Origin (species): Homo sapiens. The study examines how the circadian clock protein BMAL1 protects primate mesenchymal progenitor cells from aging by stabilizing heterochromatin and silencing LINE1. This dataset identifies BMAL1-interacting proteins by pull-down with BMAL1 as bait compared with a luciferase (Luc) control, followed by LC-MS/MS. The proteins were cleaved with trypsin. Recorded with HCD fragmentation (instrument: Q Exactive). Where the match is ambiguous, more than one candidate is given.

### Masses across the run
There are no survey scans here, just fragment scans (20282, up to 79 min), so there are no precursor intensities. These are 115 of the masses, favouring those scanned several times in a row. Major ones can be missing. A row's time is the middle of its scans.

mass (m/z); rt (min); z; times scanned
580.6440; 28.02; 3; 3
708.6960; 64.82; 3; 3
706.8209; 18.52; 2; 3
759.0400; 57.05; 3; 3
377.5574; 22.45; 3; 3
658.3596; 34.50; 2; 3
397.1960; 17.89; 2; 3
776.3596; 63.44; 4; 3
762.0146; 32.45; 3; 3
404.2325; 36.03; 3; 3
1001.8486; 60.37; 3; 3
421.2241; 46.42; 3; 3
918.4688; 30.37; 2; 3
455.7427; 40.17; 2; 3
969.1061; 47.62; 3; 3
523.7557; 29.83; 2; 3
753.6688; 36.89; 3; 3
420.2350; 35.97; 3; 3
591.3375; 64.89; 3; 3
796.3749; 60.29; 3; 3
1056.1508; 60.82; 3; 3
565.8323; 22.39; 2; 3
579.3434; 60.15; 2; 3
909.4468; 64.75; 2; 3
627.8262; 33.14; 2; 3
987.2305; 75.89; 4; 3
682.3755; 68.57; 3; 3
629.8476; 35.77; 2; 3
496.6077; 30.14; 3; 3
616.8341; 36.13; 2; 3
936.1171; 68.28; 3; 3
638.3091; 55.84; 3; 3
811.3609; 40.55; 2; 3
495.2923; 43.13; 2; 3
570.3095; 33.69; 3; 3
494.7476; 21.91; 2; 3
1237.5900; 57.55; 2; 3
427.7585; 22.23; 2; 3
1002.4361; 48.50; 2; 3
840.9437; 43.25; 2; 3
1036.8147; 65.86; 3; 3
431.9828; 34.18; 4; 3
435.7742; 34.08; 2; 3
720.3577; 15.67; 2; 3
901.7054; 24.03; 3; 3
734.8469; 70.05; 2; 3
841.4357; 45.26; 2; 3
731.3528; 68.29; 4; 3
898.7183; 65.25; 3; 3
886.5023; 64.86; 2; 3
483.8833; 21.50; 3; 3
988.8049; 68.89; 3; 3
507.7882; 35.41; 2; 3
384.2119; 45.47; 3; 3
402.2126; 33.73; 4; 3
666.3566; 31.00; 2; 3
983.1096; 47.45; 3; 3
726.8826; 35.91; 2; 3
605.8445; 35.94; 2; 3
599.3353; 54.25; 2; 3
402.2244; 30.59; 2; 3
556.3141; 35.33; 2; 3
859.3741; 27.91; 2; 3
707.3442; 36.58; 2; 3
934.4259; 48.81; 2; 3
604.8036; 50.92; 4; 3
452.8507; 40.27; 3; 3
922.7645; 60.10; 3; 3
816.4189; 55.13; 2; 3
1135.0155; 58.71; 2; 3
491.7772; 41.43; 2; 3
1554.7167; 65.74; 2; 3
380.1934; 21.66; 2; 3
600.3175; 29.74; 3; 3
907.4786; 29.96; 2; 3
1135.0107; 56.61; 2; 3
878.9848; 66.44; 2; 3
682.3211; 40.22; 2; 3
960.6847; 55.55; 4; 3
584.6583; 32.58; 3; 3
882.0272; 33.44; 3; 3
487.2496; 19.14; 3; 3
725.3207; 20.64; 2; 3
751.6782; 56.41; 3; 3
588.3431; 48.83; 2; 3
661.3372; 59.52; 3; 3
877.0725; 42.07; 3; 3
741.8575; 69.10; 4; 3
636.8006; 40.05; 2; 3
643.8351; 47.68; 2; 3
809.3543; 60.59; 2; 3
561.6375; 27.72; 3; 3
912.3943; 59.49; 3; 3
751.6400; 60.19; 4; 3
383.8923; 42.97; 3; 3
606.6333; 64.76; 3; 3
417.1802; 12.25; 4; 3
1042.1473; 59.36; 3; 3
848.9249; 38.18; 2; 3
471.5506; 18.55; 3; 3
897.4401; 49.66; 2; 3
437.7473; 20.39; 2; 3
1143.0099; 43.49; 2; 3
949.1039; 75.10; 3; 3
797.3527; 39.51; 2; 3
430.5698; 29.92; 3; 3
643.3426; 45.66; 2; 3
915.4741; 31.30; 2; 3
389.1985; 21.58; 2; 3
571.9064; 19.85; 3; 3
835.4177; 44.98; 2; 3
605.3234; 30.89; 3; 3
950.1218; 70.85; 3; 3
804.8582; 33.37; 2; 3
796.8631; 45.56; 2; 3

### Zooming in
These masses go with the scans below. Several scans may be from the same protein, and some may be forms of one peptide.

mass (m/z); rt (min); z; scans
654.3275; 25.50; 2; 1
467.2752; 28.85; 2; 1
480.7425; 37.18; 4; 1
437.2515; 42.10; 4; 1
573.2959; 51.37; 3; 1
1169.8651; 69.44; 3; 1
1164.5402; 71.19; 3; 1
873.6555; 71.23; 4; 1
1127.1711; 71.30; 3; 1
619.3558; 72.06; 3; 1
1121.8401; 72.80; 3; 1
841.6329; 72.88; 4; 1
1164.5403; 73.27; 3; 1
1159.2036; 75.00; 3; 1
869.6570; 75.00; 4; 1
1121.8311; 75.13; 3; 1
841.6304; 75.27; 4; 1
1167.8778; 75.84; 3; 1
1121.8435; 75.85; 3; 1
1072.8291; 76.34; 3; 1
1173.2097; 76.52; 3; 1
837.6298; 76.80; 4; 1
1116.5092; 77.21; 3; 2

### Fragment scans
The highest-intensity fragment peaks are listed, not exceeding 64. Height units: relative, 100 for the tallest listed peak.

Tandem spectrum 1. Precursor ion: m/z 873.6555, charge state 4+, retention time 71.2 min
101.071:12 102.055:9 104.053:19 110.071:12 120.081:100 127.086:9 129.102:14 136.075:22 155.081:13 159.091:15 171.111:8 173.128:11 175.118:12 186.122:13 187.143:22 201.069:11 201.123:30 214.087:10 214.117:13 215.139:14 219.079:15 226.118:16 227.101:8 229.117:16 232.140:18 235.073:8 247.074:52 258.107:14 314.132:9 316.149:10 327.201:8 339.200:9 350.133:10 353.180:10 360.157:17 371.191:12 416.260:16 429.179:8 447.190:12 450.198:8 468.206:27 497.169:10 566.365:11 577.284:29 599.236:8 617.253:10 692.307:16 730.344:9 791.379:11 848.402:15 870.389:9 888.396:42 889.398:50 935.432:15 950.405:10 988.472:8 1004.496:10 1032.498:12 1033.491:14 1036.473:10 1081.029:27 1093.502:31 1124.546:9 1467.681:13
Interpreted peaks:
y4: 577.284
y5 +D: 692.307
y6 +V: 791.379
y7 +G: 848.402
y8 +S: 935.432
y9 +T: 1036.473
y10 +G: 1093.502
y14: 1467.681
y20++: 1032.498
y21++ +P: 1081.029
y22++ +S: 1124.546
b2 +MD: 247.074
b3 +I: 360.157
b4 +S: 447.190
b9: 950.405
y1-H2O: 129.102
b4-H2O: 429.179
b6-H2O: 617.253
b7-H2O: 730.344
a2: 219.079
int(PG-CO): 127.086
int(PG): 155.081
int(LG): 171.111
int(IS-CO): 173.128
int(TI-CO): 187.143
int(IS): 201.123
int(TI): 215.139
int(DI): 229.117
int(M[+15.9949]S): 235.073
int(PTD): 314.132
int(DIS): 316.149
int(SDF): 350.133
int(PGPT): 353.180
int(PGPTD): 468.206
int(SDFM[+15.9949]): 497.169
immonium M: 104.053
immonium F: 120.081
Top hit: MDISSTISDFM[+15.9949]SPGPTDLLSSSLGTSGVDC[+57.0215]NRK (probable, 90%)
Protein: Basic helix-loop-helix ARNT-like protein 1 (BMAL1, O00327)

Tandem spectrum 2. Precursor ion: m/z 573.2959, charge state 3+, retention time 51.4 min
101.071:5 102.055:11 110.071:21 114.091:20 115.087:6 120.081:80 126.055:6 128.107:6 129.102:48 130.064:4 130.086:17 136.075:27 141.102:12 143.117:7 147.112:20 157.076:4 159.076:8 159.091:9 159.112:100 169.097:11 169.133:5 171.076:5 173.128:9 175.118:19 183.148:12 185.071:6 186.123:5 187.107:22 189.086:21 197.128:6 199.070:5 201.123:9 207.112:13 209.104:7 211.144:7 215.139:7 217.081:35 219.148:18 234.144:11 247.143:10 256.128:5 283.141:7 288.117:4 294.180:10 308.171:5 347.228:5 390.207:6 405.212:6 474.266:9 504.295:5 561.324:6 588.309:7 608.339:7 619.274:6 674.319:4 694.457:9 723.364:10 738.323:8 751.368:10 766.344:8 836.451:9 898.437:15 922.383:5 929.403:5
Interpreted peaks:
y1 +R: 175.118
y3 +SQ: 390.207
y5 +ND: 619.274
y6 +F: 766.344
y7 +Y: 929.403
b2 +HA: 209.104
b3 +V: 308.171
b5-H2O: 504.295
immonium Q: 101.071
immonium H: 110.071
immonium F: 120.081
immonium Y: 136.075
Top hit: HAVITVPAYFNDSQR (secure, 99%)
Protein: Heat shock 70 kDa protein 6 (HSPA6, P17066)

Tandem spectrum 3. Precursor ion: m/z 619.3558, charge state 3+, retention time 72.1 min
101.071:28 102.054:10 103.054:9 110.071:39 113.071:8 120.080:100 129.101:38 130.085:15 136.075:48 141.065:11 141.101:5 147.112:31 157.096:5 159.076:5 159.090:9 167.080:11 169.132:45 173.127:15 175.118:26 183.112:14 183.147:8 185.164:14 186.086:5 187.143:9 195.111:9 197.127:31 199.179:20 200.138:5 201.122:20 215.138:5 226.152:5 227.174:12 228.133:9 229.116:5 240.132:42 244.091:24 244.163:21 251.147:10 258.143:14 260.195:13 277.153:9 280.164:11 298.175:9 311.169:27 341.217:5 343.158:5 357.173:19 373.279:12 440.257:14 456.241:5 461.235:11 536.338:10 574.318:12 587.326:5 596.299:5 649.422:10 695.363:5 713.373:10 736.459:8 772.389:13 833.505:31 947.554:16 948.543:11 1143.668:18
Interpreted peaks:
y1 +K: 147.112
y2 +I: 260.195
y3 +L: 373.279
y3++: 187.143
y4 +Y: 536.338
y5 +L: 649.422
y6 +S: 736.459
y7 +P: 833.505
y8 +N: 947.554
y10 +PV: 1143.668
b2 +GT: 159.076
b3 +V: 258.143
b7: 713.373
y1-H2O: 129.101
y1-NH3: 130.085
b2-H2O: 141.065
b3-H2O: 240.132
b6-H2O: 596.299
b7-H2O: 695.363
int(PSL-H2O): 280.164
int(PSL): 298.175
int(PVN): 311.169
int(DQV): 343.158
int(LDQ): 357.173
int(VLDQ): 456.241
int(PSLY): 461.235
int(PSLYL): 574.318
immonium Q: 101.071
immonium Y: 136.075
Top hit: GTVLDQVPVNPSLYLIK (secure, 99%)
Protein: Spindlin-1 (SPIN1, Q9Y657) (or a close relative)

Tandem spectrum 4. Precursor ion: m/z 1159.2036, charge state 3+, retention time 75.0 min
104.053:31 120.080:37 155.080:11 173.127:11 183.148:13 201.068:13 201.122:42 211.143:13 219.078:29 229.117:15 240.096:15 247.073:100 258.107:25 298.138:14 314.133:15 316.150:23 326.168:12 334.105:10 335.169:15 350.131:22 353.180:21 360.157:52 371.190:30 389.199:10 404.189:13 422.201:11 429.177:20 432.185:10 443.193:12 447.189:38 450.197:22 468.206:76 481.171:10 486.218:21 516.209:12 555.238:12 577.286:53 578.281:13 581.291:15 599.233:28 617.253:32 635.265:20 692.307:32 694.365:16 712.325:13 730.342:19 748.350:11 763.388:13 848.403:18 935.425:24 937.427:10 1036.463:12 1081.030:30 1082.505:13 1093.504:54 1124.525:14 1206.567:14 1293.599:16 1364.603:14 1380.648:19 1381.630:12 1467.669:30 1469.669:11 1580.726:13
Relative to scan 1, this peptide measures about 16.00 Da lighter. Shared peaks include that scan's y5, y7, y8, y9, y10, y14, y21++ and y22++.
Interpreted peaks:
y4: 577.286
y5 +D: 692.307
y7 +GV: 848.403
y8 +S: 935.425
y9 +T: 1036.463
y10 +G: 1093.504
y11 +L: 1206.567
y12 +S: 1293.599
y13 +S: 1380.648
y14 +S: 1467.669
y21++: 1081.030
y22++ +S: 1124.525
y26++: 1364.603
b2 +MD: 247.073
b3 +I: 360.157
b4 +S: 447.189
b6 +ST: 635.265
b7 +I: 748.350
b4-H2O: 429.177
b5-H2O: 516.209
b6-H2O: 617.253
b7-H2O: 730.342
a2: 219.078
int(PG): 155.080
int(IS-CO): 173.127
int(IS): 201.122
int(DI): 229.117
int(DIS-H2O): 298.138
int(PTD): 314.133
int(DIS): 316.150
int(SDF): 350.131
int(PGPT): 353.180
int(ISST): 389.199
int(PGPTD): 468.206
int(SDFM): 481.171
int(PGPTDL): 581.291
immonium M: 104.053
immonium F: 120.080
Top hit: MDISSTISDFMSPGPTDLLSSSLGTSGVDC[+57.0215]NRK (probable, 90%)
Protein: Basic helix-loop-helix ARNT-like protein 1 (BMAL1, O00327)

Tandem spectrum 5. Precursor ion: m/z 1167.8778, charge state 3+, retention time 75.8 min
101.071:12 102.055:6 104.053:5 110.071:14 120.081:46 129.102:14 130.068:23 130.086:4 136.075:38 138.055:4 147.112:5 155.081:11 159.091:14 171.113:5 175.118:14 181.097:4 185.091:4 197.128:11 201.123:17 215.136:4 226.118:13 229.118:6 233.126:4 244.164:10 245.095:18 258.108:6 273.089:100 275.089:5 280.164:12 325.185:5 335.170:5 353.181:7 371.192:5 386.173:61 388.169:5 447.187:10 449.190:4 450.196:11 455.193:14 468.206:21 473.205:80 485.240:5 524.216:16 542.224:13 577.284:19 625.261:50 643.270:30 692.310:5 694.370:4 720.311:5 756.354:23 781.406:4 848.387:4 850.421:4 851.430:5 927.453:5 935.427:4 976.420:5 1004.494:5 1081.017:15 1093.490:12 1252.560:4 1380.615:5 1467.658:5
Interpreted peaks:
y1 +K: 147.112
y4 +C[+57.0215]NR: 577.284
y5 +D: 692.310
y7 +GV: 848.387
y8 +S: 935.427
y10 +GT: 1093.490
y14: 1467.658
y21++: 1081.017
b2 +[+26.0157]-MD: 273.089
b3 +I: 386.173
b4 +S: 473.205
b9: 976.420
y1-H2O: 129.102
y1-NH3: 130.086
b4-H2O: 455.193
b5-H2O: 542.224
b6-H2O: 643.270
b7-H2O: 756.354
a1: 130.068
a2: 245.095
int(PG): 155.081
int(LG): 171.113
int(SP): 185.091
int(TI-H2O): 197.128
int(IS): 201.123
int(TI): 215.136
int(DI): 229.118
int(PGPT): 353.181
int(PGPTD): 468.206
immonium M: 104.053
immonium F: 120.081
Top hit: [+26.0157]-MDISSTISDFMSPGPTDLLSSSLGTSGVDC[+57.0215]NRK (uncertain, 40%)
Protein: Basic helix-loop-helix ARNT-like protein 1 (BMAL1, O00327), if the peptide is right

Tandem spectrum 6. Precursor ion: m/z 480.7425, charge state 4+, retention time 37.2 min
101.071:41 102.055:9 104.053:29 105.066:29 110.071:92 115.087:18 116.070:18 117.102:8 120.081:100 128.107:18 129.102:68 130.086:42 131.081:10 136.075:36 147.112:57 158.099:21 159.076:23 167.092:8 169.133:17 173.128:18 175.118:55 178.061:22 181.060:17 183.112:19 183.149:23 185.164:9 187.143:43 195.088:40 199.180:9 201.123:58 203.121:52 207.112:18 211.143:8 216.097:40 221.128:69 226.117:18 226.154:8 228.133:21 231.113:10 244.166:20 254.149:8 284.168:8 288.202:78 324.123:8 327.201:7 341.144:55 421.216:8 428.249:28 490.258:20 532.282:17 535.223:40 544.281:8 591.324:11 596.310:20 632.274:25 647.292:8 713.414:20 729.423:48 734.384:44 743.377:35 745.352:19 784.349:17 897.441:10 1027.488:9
Interpreted peaks: nothing assigned
Top hit: no peptide assigned

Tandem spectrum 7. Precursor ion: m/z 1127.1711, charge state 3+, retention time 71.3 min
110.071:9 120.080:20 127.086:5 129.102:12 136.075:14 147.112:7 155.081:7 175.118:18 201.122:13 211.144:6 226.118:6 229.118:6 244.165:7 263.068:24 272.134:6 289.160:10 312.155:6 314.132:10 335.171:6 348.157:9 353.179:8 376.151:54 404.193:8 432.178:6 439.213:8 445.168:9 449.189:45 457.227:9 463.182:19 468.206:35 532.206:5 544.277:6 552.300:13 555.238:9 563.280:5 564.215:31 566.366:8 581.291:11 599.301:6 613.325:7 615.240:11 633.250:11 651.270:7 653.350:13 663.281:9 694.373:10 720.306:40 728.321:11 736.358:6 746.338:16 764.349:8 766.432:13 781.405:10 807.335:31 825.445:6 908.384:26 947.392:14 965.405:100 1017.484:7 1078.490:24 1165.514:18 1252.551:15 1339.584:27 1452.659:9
Interpreted peaks:
y1 +R: 175.118
y2 +N: 289.160
y3 +C[+57.0215]: 449.189
y4 +D: 564.215
y5 +V: 663.281
y6 +G: 720.306
y7 +S: 807.335
y8 +T: 908.384
y9 +G: 965.405
y10 +L: 1078.490
y11 +S: 1165.514
y12 +S: 1252.551
y13 +S: 1339.584
y14 +L: 1452.659
b2 +M[+15.9949]D: 263.068
b3 +I: 376.151
b4 +S: 463.182
b7 +STI: 764.349
y2-NH3: 272.134
y9-H2O: 947.392
b3-CH4SO: 312.155
b4-H2O: 445.168
b5-H2O: 532.206
b6-H2O: 633.250
b7-H2O: 746.338
a3: 348.157
int(PG-CO): 127.086
int(PG): 155.081
int(IS): 201.122
int(DI): 229.118
int(PTD): 314.132
int(PGPT): 353.179
int(PGPTD): 468.206
int(PGPTDL): 581.291
immonium F: 120.080
Top hit: M[+15.9949]DISSTISDFM[+15.9949]SPGPTDLLSSSLGTSGVDC[+57.0215]NR (secure, 98%)
Protein: Basic helix-loop-helix ARNT-like protein 1 (BMAL1, O00327)

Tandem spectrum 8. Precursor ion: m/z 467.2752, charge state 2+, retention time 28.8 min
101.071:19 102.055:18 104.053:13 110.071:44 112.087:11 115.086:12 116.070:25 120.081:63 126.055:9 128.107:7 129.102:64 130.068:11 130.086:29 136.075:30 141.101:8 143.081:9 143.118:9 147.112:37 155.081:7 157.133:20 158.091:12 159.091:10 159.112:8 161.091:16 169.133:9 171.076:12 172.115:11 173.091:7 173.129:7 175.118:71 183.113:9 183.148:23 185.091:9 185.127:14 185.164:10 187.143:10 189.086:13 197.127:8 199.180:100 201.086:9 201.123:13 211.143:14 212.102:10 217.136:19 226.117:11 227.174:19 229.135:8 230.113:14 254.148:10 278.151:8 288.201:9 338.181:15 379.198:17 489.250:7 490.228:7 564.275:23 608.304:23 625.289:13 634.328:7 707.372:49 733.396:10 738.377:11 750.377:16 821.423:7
Interpreted peaks:
y1 +K: 147.112
y6: 707.372
b2 +IL: 227.174
y1-H2O: 129.102
y1-NH3: 130.086
a2: 199.180
int(LDFN): 490.228
immonium F: 120.081
Top hit: ILALDFNK (favoured, 75%)
Protein: Leucine-rich repeat-containing protein 10B (LRRC10B, A6NIK2), if the peptide is right

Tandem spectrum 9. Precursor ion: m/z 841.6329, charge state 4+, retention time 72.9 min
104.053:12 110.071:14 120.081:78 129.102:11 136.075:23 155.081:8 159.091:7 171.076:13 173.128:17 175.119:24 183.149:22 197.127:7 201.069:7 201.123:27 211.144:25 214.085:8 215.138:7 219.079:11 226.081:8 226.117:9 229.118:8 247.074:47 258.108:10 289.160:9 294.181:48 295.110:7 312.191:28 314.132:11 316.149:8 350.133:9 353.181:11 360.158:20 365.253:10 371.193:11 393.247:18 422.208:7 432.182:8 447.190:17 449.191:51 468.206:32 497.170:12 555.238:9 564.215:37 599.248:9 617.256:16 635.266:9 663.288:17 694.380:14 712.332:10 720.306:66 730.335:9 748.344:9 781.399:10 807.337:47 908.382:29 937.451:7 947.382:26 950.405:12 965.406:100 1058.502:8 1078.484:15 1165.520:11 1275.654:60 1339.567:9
Relative to scan 7, the neutral mass is about 15.99 Da lighter. Shared peaks include that scan's y5, y6, y7, y8, y9, y10, y11 and y13. Moved by the same mass: that scan's b2 to 247.074, b3 to 360.158, b4 to 447.190, b7 to 748.344.
Interpreted peaks:
y1 +R: 175.119
y2 +N: 289.160
y3 +C[+57.0215]: 449.191
y4 +D: 564.215
y5 +V: 663.288
y6 +G: 720.306
y7 +S: 807.337
y8 +T: 908.382
y9 +G: 965.406
y10 +L: 1078.484
y11 +S: 1165.520
y13 +SS: 1339.567
b2 +MD: 247.074
b3 +I: 360.158
b4 +S: 447.190
b6 +ST: 635.266
b7 +I: 748.344
b9 +SD: 950.405
y9-H2O: 947.382
b6-H2O: 617.256
b7-H2O: 730.335
a2: 219.079
int(PG): 155.081
int(IS-CO): 173.128
int(TI-H2O): 197.127
int(IS): 201.123
int(TI): 215.138
int(DI): 229.118
int(FM[+15.9949]): 295.110
int(PTD): 314.132
int(DIS): 316.149
int(SDF): 350.133
int(PGPT): 353.181
int(PGPTD): 468.206
int(SDFM[+15.9949]): 497.170
immonium M: 104.053
immonium F: 120.081
Top hit: MDISSTISDFM[+15.9949]SPGPTDLLSSSLGTSGVDC[+57.0215]NR (probable, 95%)
Protein: Basic helix-loop-helix ARNT-like protein 1 (BMAL1, O00327)

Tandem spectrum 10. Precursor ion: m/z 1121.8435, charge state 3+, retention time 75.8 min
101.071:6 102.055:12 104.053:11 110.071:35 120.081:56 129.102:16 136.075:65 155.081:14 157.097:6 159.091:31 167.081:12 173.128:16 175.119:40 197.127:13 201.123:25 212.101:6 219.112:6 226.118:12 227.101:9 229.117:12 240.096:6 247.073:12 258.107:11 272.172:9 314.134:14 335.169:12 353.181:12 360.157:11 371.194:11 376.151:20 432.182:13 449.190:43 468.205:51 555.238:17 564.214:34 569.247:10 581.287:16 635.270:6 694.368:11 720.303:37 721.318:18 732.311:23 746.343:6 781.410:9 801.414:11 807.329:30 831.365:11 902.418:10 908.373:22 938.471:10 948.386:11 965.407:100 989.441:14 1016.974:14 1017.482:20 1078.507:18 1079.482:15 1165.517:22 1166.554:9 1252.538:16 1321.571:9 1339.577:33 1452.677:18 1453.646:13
Same neutral mass as scan 9, at another charge, but 3 min later. Shared peaks include that scan's y4, y6, y7, y8, y9, y10, y11 and y13.
Interpreted peaks:
y1 +R: 175.119
y3 +C[+57.0215]N: 449.190
y4 +D: 564.214
y6 +GV: 720.303
y7 +S: 807.329
y8 +T: 908.373
y9 +G: 965.407
y10 +L: 1078.507
y11 +S: 1165.517
y12 +S: 1252.538
y13 +S: 1339.577
y14 +L: 1452.677
y20++: 1016.974
b2 +MD: 247.073
b3 +I: 360.157
b6 +SST: 635.270
y9-NH3: 948.386
y13-H2O: 1321.571
b10-H2O: 1079.482
int(GV-CO): 129.102
int(PG): 155.081
int(GV): 157.097
int(IS-CO): 173.128
int(IS): 201.123
int(DI): 229.117
int(PTD): 314.134
int(PGPT): 353.181
int(PGPTD): 468.205
int(PGPTDL): 581.287
immonium M: 104.053
immonium F: 120.081
y20++ M+1: 1017.482
Top hit: MDISSTISDFM[+15.9949]SPGPTDLLSSSLGTSGVDC[+57.0215]NR (probable, 95%)
Protein: Basic helix-loop-helix ARNT-like protein 1 (BMAL1, O00327)

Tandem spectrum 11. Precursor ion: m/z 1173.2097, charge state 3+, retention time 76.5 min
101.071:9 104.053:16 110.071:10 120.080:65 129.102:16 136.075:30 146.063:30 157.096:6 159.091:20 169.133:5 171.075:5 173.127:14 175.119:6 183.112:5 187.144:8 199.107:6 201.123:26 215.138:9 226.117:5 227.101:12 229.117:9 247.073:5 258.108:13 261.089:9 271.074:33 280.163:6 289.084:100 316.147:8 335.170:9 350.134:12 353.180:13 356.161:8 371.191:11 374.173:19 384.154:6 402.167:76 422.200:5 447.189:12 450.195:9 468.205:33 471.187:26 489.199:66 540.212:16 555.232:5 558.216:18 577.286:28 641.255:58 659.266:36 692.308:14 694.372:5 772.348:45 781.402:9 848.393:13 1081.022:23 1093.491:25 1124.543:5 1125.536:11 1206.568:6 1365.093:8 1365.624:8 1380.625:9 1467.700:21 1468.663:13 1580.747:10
Interpreted peaks:
y4: 577.286
y5 +D: 692.308
y7 +GV: 848.393
y10 +GTS: 1093.491
y11 +L: 1206.568
y13 +SS: 1380.625
y14 +S: 1467.700
y15 +L: 1580.747
y21++: 1081.022
y22++ +S: 1124.543
b2 +[+42.0106]-MD: 289.084
b3 +I: 402.167
b4 +S: 489.199
y1-H2O: 129.102
b2-H2O: 271.074
b3-H2O: 384.154
b4-H2O: 471.187
b5-H2O: 558.216
b6-H2O: 659.266
b7-H2O: 772.348
a1: 146.063
a2: 261.089
a3: 374.173
int(GV): 157.096
int(IS-CO): 173.127
int(IS-H2O): 183.112
int(TI-CO): 187.144
int(PT): 199.107
int(IS): 201.123
int(TI): 215.138
int(DI): 229.117
int(DIS): 316.147
int(SDF): 350.134
int(PGPT): 353.180
int(PGPTD): 468.205
immonium M: 104.053
immonium F: 120.080
Top hit: [+42.0106]-MDISSTISDFMSPGPTDLLSSSLGTSGVDC[+57.0215]NRK (uncertain, 40%)
Protein: Basic helix-loop-helix ARNT-like protein 1 (BMAL1, O00327), if the peptide is right

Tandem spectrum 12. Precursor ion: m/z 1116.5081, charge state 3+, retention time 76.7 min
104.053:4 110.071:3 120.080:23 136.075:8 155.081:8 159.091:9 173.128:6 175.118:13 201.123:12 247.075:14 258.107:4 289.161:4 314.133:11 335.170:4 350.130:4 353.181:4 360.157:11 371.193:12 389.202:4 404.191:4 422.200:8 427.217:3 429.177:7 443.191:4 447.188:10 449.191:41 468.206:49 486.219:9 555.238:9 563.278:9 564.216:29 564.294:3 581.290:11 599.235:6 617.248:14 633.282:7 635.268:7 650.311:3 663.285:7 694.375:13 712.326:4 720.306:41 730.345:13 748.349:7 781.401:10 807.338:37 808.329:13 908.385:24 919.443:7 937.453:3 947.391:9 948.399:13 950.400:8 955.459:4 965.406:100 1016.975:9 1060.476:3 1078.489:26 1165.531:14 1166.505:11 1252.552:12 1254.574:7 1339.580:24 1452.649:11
Relative to scan 9, this peptide measures about 16.00 Da lighter. Recurring here: scan 9's y5, y6, y7, y8, y9, y10, y11 and y13.
Interpreted peaks:
y1 +R: 175.118
y2 +N: 289.161
y3 +C[+57.0215]: 449.191
y4 +D: 564.216
y5 +V: 663.285
y6 +G: 720.306
y7 +S: 807.338
y8 +T: 908.385
y9 +G: 965.406
y10 +L: 1078.489
y11 +S: 1165.531
y12 +S: 1252.552
y13 +S: 1339.580
y20++: 1016.975
b2 +MD: 247.075
b3 +I: 360.157
b4 +S: 447.188
b6 +ST: 635.268
b7 +I: 748.349
b9 +SD: 950.400
y9-H2O: 947.391
y10-H2O: 1060.476
b4-H2O: 429.177
b7-H2O: 730.345
int(PG): 155.081
int(IS-CO): 173.128
int(IS): 201.123
int(PTD): 314.133
int(SDF): 350.130
int(PGPT): 353.181
int(ISST): 389.202
int(PTDL): 427.217
int(PGPTD): 468.206
int(PGPTDL): 581.290
immonium M: 104.053
immonium F: 120.080
Top hit: MDISSTISDFMSPGPTDLLSSSLGTSGVDC[+57.0215]NR (secure, 99%)
Protein: Basic helix-loop-helix ARNT-like protein 1 (BMAL1, O00327)

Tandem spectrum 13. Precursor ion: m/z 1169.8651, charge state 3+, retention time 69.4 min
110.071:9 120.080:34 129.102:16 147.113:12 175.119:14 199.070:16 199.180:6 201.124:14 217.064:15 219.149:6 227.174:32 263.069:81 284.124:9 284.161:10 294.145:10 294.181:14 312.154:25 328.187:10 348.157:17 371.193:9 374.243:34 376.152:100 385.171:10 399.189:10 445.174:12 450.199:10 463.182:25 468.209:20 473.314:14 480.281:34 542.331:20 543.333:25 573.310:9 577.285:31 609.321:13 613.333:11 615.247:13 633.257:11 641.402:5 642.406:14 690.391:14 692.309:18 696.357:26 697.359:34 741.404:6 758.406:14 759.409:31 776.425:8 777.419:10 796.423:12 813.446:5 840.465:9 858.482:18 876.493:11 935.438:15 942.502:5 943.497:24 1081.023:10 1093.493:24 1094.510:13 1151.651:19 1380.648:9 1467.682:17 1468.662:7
Compared with scan 1, this peptide measures about 15.98 Da heavier. The peaks in common include scan 1's y4, y5, y8, y10, y14 and y21++. Shifted by that mass: scan 1's b4 to 463.182.
Interpreted peaks:
y1 +K: 147.113
y4 +C[+57.0215]NR: 577.285
y5 +D: 692.309
y8 +SGV: 935.438
y10 +GT: 1093.493
y13 +SSL: 1380.648
y14 +S: 1467.682
y21++: 1081.023
b2 +M[+15.9949]D: 263.069
b3 +I: 376.152
b4 +S: 463.182
y1-H2O: 129.102
b2-CH4SO: 199.070
b3-CH4SO: 312.154
b4-CH4SO: 399.189
b4-H2O: 445.174
b6-H2O: 633.257
a3: 348.157
int(PGPTD): 468.209
immonium F: 120.080
Top hit: M[+15.9949]DISSTISDFM[+15.9949]SPGPTDLLSSSLGTSGVDC[+57.0215]NRK (probable, 90%)
Protein: Basic helix-loop-helix ARNT-like protein 1 (BMAL1, O00327)

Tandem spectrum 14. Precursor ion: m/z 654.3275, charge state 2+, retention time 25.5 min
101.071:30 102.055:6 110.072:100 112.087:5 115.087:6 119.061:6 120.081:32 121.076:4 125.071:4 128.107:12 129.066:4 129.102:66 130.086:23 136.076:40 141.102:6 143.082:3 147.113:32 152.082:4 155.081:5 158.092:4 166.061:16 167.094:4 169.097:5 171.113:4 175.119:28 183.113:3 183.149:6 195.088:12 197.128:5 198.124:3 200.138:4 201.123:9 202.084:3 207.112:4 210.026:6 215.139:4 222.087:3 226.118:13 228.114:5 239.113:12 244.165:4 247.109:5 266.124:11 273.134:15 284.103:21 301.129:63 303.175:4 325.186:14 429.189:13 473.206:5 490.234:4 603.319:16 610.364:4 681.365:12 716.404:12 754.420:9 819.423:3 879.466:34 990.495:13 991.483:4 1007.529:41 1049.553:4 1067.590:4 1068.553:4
Interpreted peaks:
y1 +R: 175.119
y4 +NSN: 490.234
y5 +L: 603.319
y6 +I: 716.404
y7 +Y: 879.466
y8 +Q: 1007.529
b2 +YH: 301.129
b3 +Q: 429.189
y1-NH3: 158.092
y4-NH3: 473.206
y8-NH3: 990.495
a2: 273.134
int(NS): 202.084
int(HQ): 266.124
immonium Q: 101.071
immonium H: 110.072
immonium R-NH3: 112.087
immonium Y: 136.076
Top hit: YHQYILNSNR (secure, 99%)
Protein: Melanoma-associated antigen D4 (MAGED4, Q96JG8)

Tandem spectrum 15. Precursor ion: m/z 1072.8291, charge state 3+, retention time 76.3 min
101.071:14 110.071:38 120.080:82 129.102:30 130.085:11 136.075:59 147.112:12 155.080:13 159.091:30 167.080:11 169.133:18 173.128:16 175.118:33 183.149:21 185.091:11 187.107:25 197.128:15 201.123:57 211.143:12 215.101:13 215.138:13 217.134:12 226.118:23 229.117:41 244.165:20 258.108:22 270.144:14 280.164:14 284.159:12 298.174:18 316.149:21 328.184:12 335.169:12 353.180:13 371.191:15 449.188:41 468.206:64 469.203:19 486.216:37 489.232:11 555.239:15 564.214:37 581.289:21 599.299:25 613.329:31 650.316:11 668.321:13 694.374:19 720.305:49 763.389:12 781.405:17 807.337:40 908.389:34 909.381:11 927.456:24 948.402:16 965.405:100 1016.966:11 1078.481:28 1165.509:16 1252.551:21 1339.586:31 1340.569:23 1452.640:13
Against scan 12, the neutral mass is about 131.04 Da lighter. The peaks in common include that scan's y7, y8, y9, y10, y11, y12, y13 and y20++. Shifted by that mass: scan 12's b3 to 229.117 (b2 here), b4 to 316.149 (b3 here).
Interpreted peaks:
y1 +R: 175.118
y3 +C[+57.0215]N: 449.188
y4 +D: 564.214
y6 +GV: 720.305
y7 +S: 807.337
y8 +T: 908.389
y9 +G: 965.405
y10 +L: 1078.481
y11 +S: 1165.509
y12 +S: 1252.551
y13 +S: 1339.586
y20++: 1016.966
b2 +DI: 229.117
b3 +S: 316.149
b5-H2O: 486.216
b6-H2O: 599.299
a2: 201.123
int(PG): 155.080
int(SP-H2O): 167.080
int(SP): 185.091
int(VD-CO): 187.107
int(TI-H2O): 197.128
int(VD): 215.101
int(TI): 215.138
int(PGPT): 353.180
int(PGPTD): 468.206
int(PGPTDL): 581.289
immonium F: 120.080
Top hit: DISSTISDFMSPGPTDLLSSSLGTSGVDC[+57.0215]NR (probable, 90%)
Protein: Basic helix-loop-helix ARNT-like protein 1 (BMAL1, O00327)

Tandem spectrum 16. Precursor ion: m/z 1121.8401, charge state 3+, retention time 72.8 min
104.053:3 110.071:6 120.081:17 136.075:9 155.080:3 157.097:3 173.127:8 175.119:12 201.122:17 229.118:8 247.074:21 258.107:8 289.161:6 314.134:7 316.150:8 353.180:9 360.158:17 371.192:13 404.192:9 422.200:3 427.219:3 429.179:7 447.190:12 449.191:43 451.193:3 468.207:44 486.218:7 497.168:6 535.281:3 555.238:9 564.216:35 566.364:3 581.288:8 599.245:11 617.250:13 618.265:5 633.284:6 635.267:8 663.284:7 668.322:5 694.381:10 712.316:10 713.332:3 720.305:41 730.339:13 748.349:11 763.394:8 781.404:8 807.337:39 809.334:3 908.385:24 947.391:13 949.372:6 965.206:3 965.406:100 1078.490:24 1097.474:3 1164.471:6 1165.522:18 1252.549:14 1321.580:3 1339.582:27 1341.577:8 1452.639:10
The same neutral mass as scan 9, at another charge and at about the same time. The peaks in common include scan 9's y5, y6, y7, y8, y9, y10, y11 and y13.
Interpreted peaks:
y1 +R: 175.119
y2 +N: 289.161
y3 +C[+57.0215]: 449.191
y4 +D: 564.216
y5 +V: 663.284
y6 +G: 720.305
y7 +S: 807.337
y8 +T: 908.385
y9 +G: 965.406
y10 +L: 1078.490
y11 +S: 1165.522
y12 +S: 1252.549
y13 +S: 1339.582
b2 +MD: 247.074
b3 +I: 360.158
b4 +S: 447.190
b6 +ST: 635.267
b7 +I: 748.349
b10 +SDF: 1097.474
y9-H2O: 947.391
y12-NH3++: 618.265
y13-H2O: 1321.580
b4-H2O: 429.179
b6-H2O: 617.250
b7-H2O: 730.339
int(PG): 155.080
int(GV): 157.097
int(IS-CO): 173.127
int(IS): 201.122
int(DI): 229.118
int(PTD): 314.134
int(DIS): 316.150
int(PGPT): 353.180
int(PTDL): 427.219
int(PGPTD): 468.207
int(SDFM[+15.9949]): 497.168
int(PGPTDL): 581.288
immonium M: 104.053
immonium F: 120.081
Top hit: MDISSTISDFM[+15.9949]SPGPTDLLSSSLGTSGVDC[+57.0215]NR (secure, 98%)
Protein: Basic helix-loop-helix ARNT-like protein 1 (BMAL1, O00327)

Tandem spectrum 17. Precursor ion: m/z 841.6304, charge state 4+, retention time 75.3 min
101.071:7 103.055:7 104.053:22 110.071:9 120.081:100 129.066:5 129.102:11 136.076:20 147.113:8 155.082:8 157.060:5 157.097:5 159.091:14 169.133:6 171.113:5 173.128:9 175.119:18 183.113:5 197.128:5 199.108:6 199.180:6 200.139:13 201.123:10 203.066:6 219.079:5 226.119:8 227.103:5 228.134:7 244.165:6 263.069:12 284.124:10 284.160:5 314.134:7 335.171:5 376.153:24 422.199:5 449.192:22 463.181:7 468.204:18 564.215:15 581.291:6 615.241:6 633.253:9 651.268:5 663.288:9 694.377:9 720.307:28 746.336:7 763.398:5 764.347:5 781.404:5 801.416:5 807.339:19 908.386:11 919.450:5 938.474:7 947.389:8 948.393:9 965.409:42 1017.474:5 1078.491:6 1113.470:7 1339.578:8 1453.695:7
The same neutral mass as scan 16, in a different charge state, but 2 min later. A modification may sit on another residue here, which would move the fragments between the two sites. Shared peaks include scan 16's y4, y5, y6, y7, y8, y9, y10 and y13.
Interpreted peaks:
y1 +R: 175.119
y3 +C[+57.0215]N: 449.192
y4 +D: 564.215
y5 +V: 663.288
y6 +G: 720.307
y7 +S: 807.339
y8 +T: 908.386
y9 +G: 965.409
y10 +L: 1078.491
y13 +SSS: 1339.578
b2 +M[+15.9949]D: 263.069
b3 +I: 376.153
b4 +S: 463.181
b6 +ST: 651.268
b7 +I: 764.347
b10 +SDF: 1113.470
y9-H2O: 947.389
b6-H2O: 633.253
b7-H2O: 746.336
b9-H2O: 948.393
int(GV-CO): 129.102
int(PG): 155.082
int(GV): 157.097
int(LG): 171.113
int(IS-CO): 173.128
int(IS-H2O): 183.113
int(PT): 199.108
int(IS): 201.123
int(SD): 203.066
int(MS): 219.079
int(PTD): 314.134
int(PGPTD): 468.204
int(PGPTDL): 581.291
immonium M: 104.053
immonium F: 120.081
Top hit: M[+15.9949]DISSTISDFMSPGPTDLLSSSLGTSGVDC[+57.0215]NR (secure, 99%)
Protein: Basic helix-loop-helix ARNT-like protein 1 (BMAL1, O00327)

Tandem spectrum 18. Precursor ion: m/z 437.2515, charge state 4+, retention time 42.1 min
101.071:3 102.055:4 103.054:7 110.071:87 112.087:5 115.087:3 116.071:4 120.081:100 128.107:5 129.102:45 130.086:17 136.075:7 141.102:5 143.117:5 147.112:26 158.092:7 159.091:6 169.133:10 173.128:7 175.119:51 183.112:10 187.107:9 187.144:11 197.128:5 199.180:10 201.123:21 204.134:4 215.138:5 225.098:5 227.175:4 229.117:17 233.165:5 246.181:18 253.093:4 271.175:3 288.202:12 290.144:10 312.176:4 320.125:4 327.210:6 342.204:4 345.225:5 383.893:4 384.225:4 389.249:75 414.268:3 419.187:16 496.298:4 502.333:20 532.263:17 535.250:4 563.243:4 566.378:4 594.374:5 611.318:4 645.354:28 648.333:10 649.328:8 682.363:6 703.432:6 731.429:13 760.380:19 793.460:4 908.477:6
Interpreted peaks:
y1 +K: 147.112
y2 +V: 246.181
b6: 594.374
y1-H2O: 129.102
y1-NH3: 130.086
b7-H2O++: 345.225
a2: 143.117
a6: 566.378
int(FGD): 320.125
immonium H: 110.071
immonium R-NH3: 112.087
immonium F: 120.081
Top hit: LGLRPGIHHSLFGDVK (uncertain, 50%)
Protein: Melanoma-associated antigen D2 (MAGED2, Q9UNF1), if the peptide is right

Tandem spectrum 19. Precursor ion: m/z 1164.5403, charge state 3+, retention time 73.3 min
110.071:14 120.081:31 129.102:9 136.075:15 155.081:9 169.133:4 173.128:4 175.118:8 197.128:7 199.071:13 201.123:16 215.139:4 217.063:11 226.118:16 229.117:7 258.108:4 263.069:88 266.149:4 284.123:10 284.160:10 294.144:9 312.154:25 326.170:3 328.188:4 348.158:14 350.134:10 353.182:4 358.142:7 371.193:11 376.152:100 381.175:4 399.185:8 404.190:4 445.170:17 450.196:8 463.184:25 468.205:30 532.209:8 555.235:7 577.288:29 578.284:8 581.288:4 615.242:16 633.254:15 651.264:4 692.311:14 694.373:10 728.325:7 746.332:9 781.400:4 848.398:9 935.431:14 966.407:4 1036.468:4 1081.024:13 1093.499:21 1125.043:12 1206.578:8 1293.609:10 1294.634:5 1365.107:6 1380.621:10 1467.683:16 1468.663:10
The same neutral mass as scan 1, in a different charge state, but 2 min later. A modification may sit on another residue here, which would move the fragments between the two sites. Shared peaks include scan 1's y4, y5, y7, y8, y9, y10, y14 and y21++.
Interpreted peaks:
y4: 577.288
y5 +D: 692.311
y7 +GV: 848.398
y8 +S: 935.431
y9 +T: 1036.468
y10 +G: 1093.499
y11 +L: 1206.578
y12 +S: 1293.609
y14 +SS: 1467.683
y21++: 1081.024
b2 +M[+15.9949]D: 263.069
b3 +I: 376.152
b4 +S: 463.184
b6 +ST: 651.264
b9 +ISD: 966.407
y1-H2O: 129.102
b2-CH4SO: 199.071
b3-CH4SO: 312.154
b3-H2O: 358.142
b4-CH4SO: 399.185
b4-H2O: 445.170
b5-H2O: 532.209
b6-H2O: 633.254
b7-H2O: 746.332
a3: 348.158
int(PG): 155.081
int(IS-CO): 173.128
int(TI-H2O): 197.128
int(IS): 201.123
int(TI): 215.139
int(DI): 229.117
int(SDF): 350.134
int(PGPT): 353.182
int(PGPTD): 468.205
int(PGPTDL): 581.288
immonium F: 120.081
Top hit: M[+15.9949]DISSTISDFMSPGPTDLLSSSLGTSGVDC[+57.0215]NRK (probable, 90%)
Protein: Basic helix-loop-helix ARNT-like protein 1 (BMAL1, O00327)

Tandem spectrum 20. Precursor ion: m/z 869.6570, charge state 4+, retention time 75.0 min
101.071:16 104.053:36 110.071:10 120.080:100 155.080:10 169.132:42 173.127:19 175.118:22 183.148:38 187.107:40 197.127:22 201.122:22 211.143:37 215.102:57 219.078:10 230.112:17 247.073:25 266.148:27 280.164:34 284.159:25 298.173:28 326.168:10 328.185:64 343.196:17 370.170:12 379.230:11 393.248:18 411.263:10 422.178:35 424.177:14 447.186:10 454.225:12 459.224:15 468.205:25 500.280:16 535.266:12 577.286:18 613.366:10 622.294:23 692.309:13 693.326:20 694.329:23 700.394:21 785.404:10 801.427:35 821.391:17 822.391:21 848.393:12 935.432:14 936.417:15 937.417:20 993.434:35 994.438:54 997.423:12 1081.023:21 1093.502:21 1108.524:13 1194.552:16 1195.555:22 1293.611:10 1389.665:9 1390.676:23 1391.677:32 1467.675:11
Same neutral mass as scan 4, in a different charge state and at about the same time. Recurring here: scan 4's y4, y5, y7, y8, y10, y12, y14 and y21++.
Interpreted peaks:
y4: 577.286
y5 +D: 692.309
y7 +GV: 848.393
y8 +S: 935.432
y10 +GT: 1093.502
y12 +SL: 1293.611
y14 +SS: 1467.675
y21++: 1081.023
b2 +MD: 247.073
b4 +IS: 447.186
a2: 219.078
int(PGPTD): 468.205
immonium M: 104.053
immonium F: 120.080
Top hit: MDISSTISDFMSPGPTDLLSSSLGTSGVDC[+57.0215]NRK (probable, 90%)
Protein: Basic helix-loop-helix ARNT-like protein 1 (BMAL1, O00327)

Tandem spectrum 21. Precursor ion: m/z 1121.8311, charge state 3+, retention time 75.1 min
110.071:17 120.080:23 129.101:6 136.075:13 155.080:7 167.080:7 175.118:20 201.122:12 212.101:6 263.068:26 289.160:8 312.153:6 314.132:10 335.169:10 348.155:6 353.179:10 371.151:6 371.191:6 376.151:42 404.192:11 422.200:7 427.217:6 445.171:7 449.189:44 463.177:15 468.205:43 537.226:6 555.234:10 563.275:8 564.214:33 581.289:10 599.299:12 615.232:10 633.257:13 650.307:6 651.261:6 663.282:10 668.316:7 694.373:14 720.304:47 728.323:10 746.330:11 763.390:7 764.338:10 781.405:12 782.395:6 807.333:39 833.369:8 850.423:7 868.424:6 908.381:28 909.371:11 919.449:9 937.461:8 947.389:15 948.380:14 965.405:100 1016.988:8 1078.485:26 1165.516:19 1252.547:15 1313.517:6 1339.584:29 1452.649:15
The same neutral mass as scan 17, in a different charge state and at about the same time. The peaks in common include scan 17's y4, y5, y6, y7, y8, y9, y10 and y13.
Interpreted peaks:
y1 +R: 175.118
y2 +N: 289.160
y3 +C[+57.0215]: 449.189
y4 +D: 564.214
y5 +V: 663.282
y6 +G: 720.304
y7 +S: 807.333
y8 +T: 908.381
y9 +G: 965.405
y10 +L: 1078.485
y11 +S: 1165.516
y12 +S: 1252.547
y13 +S: 1339.584
y14 +L: 1452.649
b2 +M[+15.9949]D: 263.068
b3 +I: 376.151
b4 +S: 463.177
b6 +ST: 651.261
b7 +I: 764.338
y9-H2O: 947.389
b3-CH4SO: 312.153
b4-H2O: 445.171
b6-H2O: 633.257
b7-H2O: 746.330
b8-H2O: 833.369
b12-H2O: 1313.517
a3: 348.155
int(PG): 155.080
int(IS): 201.122
int(PTD): 314.132
int(PGPT): 353.179
int(GPTD): 371.151
int(PTDL): 427.217
int(PGPTD): 468.205
int(PGPTDL): 581.289
immonium F: 120.080
Top hit: M[+15.9949]DISSTISDFMSPGPTDLLSSSLGTSGVDC[+57.0215]NR (probable, 90%)
Protein: Basic helix-loop-helix ARNT-like protein 1 (BMAL1, O00327)

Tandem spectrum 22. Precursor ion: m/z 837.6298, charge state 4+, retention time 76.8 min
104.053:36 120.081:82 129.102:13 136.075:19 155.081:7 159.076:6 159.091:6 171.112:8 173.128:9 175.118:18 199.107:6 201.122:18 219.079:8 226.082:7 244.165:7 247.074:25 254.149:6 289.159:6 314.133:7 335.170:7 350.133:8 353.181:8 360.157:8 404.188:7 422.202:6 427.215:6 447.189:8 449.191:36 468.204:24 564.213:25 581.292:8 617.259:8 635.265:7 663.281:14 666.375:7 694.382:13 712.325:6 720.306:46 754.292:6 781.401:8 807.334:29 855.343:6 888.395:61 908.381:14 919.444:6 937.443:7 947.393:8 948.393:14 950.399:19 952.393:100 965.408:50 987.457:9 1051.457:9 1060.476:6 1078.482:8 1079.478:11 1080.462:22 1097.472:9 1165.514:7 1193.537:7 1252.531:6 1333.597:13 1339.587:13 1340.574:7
The same neutral mass as scan 12, in a different charge state and at about the same time. Shared peaks include that scan's y6, y7, y8, y9, y10, y11, y12 and y13.
Interpreted peaks:
y1 +R: 175.118
y2 +N: 289.159
y3 +C[+57.0215]: 449.191
y4 +D: 564.213
y5 +V: 663.281
y6 +G: 720.306
y7 +S: 807.334
y8 +T: 908.381
y9 +G: 965.408
y10 +L: 1078.482
y11 +S: 1165.514
y12 +S: 1252.531
y13 +S: 1339.587
b2 +MD: 247.074
b3 +I: 360.157
b4 +S: 447.189
b6 +ST: 635.265
b9 +ISD: 950.399
b10 +F: 1097.472
y9-H2O: 947.393
y9-NH3: 948.393
y10-H2O: 1060.476
b6-H2O: 617.259
b10-H2O: 1079.478
a2: 219.079
int(PG): 155.081
int(GT): 159.076
int(LG): 171.112
int(IS-CO): 173.128
int(PT): 199.107
int(IS): 201.122
int(PTD): 314.133
int(SDF): 350.133
int(PGPT): 353.181
int(PTDL): 427.215
int(PGPTD): 468.204
int(PGPTDL): 581.292
immonium M: 104.053
immonium F: 120.081
Top hit: MDISSTISDFMSPGPTDLLSSSLGTSGVDC[+57.0215]NR (secure, 99%)
Protein: Basic helix-loop-helix ARNT-like protein 1 (BMAL1, O00327)

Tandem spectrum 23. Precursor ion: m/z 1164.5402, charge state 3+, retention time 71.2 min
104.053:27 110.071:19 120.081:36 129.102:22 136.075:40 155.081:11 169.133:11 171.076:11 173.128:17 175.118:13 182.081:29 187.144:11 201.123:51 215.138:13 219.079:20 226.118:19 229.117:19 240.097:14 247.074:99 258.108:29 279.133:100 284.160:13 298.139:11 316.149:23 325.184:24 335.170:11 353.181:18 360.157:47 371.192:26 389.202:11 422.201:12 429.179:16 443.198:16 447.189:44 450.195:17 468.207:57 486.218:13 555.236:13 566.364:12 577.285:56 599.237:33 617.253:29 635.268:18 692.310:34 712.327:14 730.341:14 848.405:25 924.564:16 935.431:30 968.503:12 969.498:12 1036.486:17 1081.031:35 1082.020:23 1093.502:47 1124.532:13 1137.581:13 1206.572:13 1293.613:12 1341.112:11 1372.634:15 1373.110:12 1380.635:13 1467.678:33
Same precursor as scan 19, but 2 min earlier. A modification may sit on another residue here, which would move the fragments between the two sites. Recurring here: scan 19's y7, y8, y9, y10, y11, y12, y14 and y21++.
Interpreted peaks:
y4: 577.285
y5 +D: 692.310
y7 +GV: 848.405
y8 +S: 935.431
y9 +T: 1036.486
y10 +G: 1093.502
y11 +L: 1206.572
y12 +S: 1293.613
y13 +S: 1380.635
y14 +S: 1467.678
y21++: 1081.031
y22++ +S: 1124.532
y26++: 1372.634
b2 +MD: 247.074
b3 +I: 360.157
b4 +S: 447.189
b6 +ST: 635.268
y1-H2O: 129.102
b4-H2O: 429.179
b6-H2O: 617.253
b7-H2O: 730.341
a2: 219.079
int(PG): 155.081
int(IS-CO): 173.128
int(TI-CO): 187.144
int(IS): 201.123
int(TI): 215.138
int(DI): 229.117
int(DIS-H2O): 298.139
int(DIS): 316.149
int(PGPT): 353.181
int(ISST): 389.202
int(PGPTD): 468.207
immonium M: 104.053
immonium F: 120.081
Top hit: MDISSTISDFM[+15.9949]SPGPTDLLSSSLGTSGVDC[+57.0215]NRK (secure, 99%)
Protein: Basic helix-loop-helix ARNT-like protein 1 (BMAL1, O00327)

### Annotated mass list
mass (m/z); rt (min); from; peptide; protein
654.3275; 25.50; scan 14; YHQYILNSNR; MAGED4
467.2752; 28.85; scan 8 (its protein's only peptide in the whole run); ILALDFNK (uncertain); LRRC10B, if the peptide is right (rests on one peptide)
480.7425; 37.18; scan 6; unlabelled; -
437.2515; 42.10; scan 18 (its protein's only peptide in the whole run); LGLRPGIHHSLFGDVK (uncertain); MAGED2, if the peptide is right (rests on one peptide)
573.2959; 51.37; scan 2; HAVITVPAYFNDSQR; HSPA6
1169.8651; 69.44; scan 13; M[+15.9949]DISSTISDFM[+15.9949]SPGPTDLLSSSLGTSGVDC[+57.0215]NRK; BMAL1
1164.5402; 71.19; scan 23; MDISSTISDFM[+15.9949]SPGPTDLLSSSLGTSGVDC[+57.0215]NRK; BMAL1
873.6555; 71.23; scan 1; MDISSTISDFM[+15.9949]SPGPTDLLSSSLGTSGVDC[+57.0215]NRK; BMAL1
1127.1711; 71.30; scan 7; M[+15.9949]DISSTISDFM[+15.9949]SPGPTDLLSSSLGTSGVDC[+57.0215]NR; BMAL1
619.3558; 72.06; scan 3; GTVLDQVPVNPSLYLIK; SPIN1 (or a close relative)
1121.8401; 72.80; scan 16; MDISSTISDFM[+15.9949]SPGPTDLLSSSLGTSGVDC[+57.0215]NR; BMAL1
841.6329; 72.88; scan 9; MDISSTISDFM[+15.9949]SPGPTDLLSSSLGTSGVDC[+57.0215]NR; BMAL1
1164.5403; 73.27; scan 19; M[+15.9949]DISSTISDFMSPGPTDLLSSSLGTSGVDC[+57.0215]NRK; BMAL1
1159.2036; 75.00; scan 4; MDISSTISDFMSPGPTDLLSSSLGTSGVDC[+57.0215]NRK; BMAL1
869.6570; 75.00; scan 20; MDISSTISDFMSPGPTDLLSSSLGTSGVDC[+57.0215]NRK; BMAL1
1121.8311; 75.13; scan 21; M[+15.9949]DISSTISDFMSPGPTDLLSSSLGTSGVDC[+57.0215]NR; BMAL1
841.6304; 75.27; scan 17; M[+15.9949]DISSTISDFMSPGPTDLLSSSLGTSGVDC[+57.0215]NR; BMAL1
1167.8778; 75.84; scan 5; [+26.0157]-MDISSTISDFMSPGPTDLLSSSLGTSGVDC[+57.0215]NRK (only a guess); BMAL1, if the peptide is right
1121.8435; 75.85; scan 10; MDISSTISDFM[+15.9949]SPGPTDLLSSSLGTSGVDC[+57.0215]NR; BMAL1
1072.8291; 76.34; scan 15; DISSTISDFMSPGPTDLLSSSLGTSGVDC[+57.0215]NR; BMAL1
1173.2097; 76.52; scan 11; [+42.0106]-MDISSTISDFMSPGPTDLLSSSLGTSGVDC[+57.0215]NRK (only a guess); BMAL1, if the peptide is right
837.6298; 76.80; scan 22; MDISSTISDFMSPGPTDLLSSSLGTSGVDC[+57.0215]NR; BMAL1
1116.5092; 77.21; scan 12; MDISSTISDFMSPGPTDLLSSSLGTSGVDC[+57.0215]NR; BMAL1

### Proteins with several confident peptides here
- Scans 1, 4, 7, 9, 10, 12, 13, 15, 16, 17, 19, 20, 21, 22 and 23: 3 peptides of Basic helix-loop-helix ARNT-like protein 1 (BMAL1, O00327). These scans cover residues 6-38 of its 626 residues. Scans 5 and 11 may belong here too.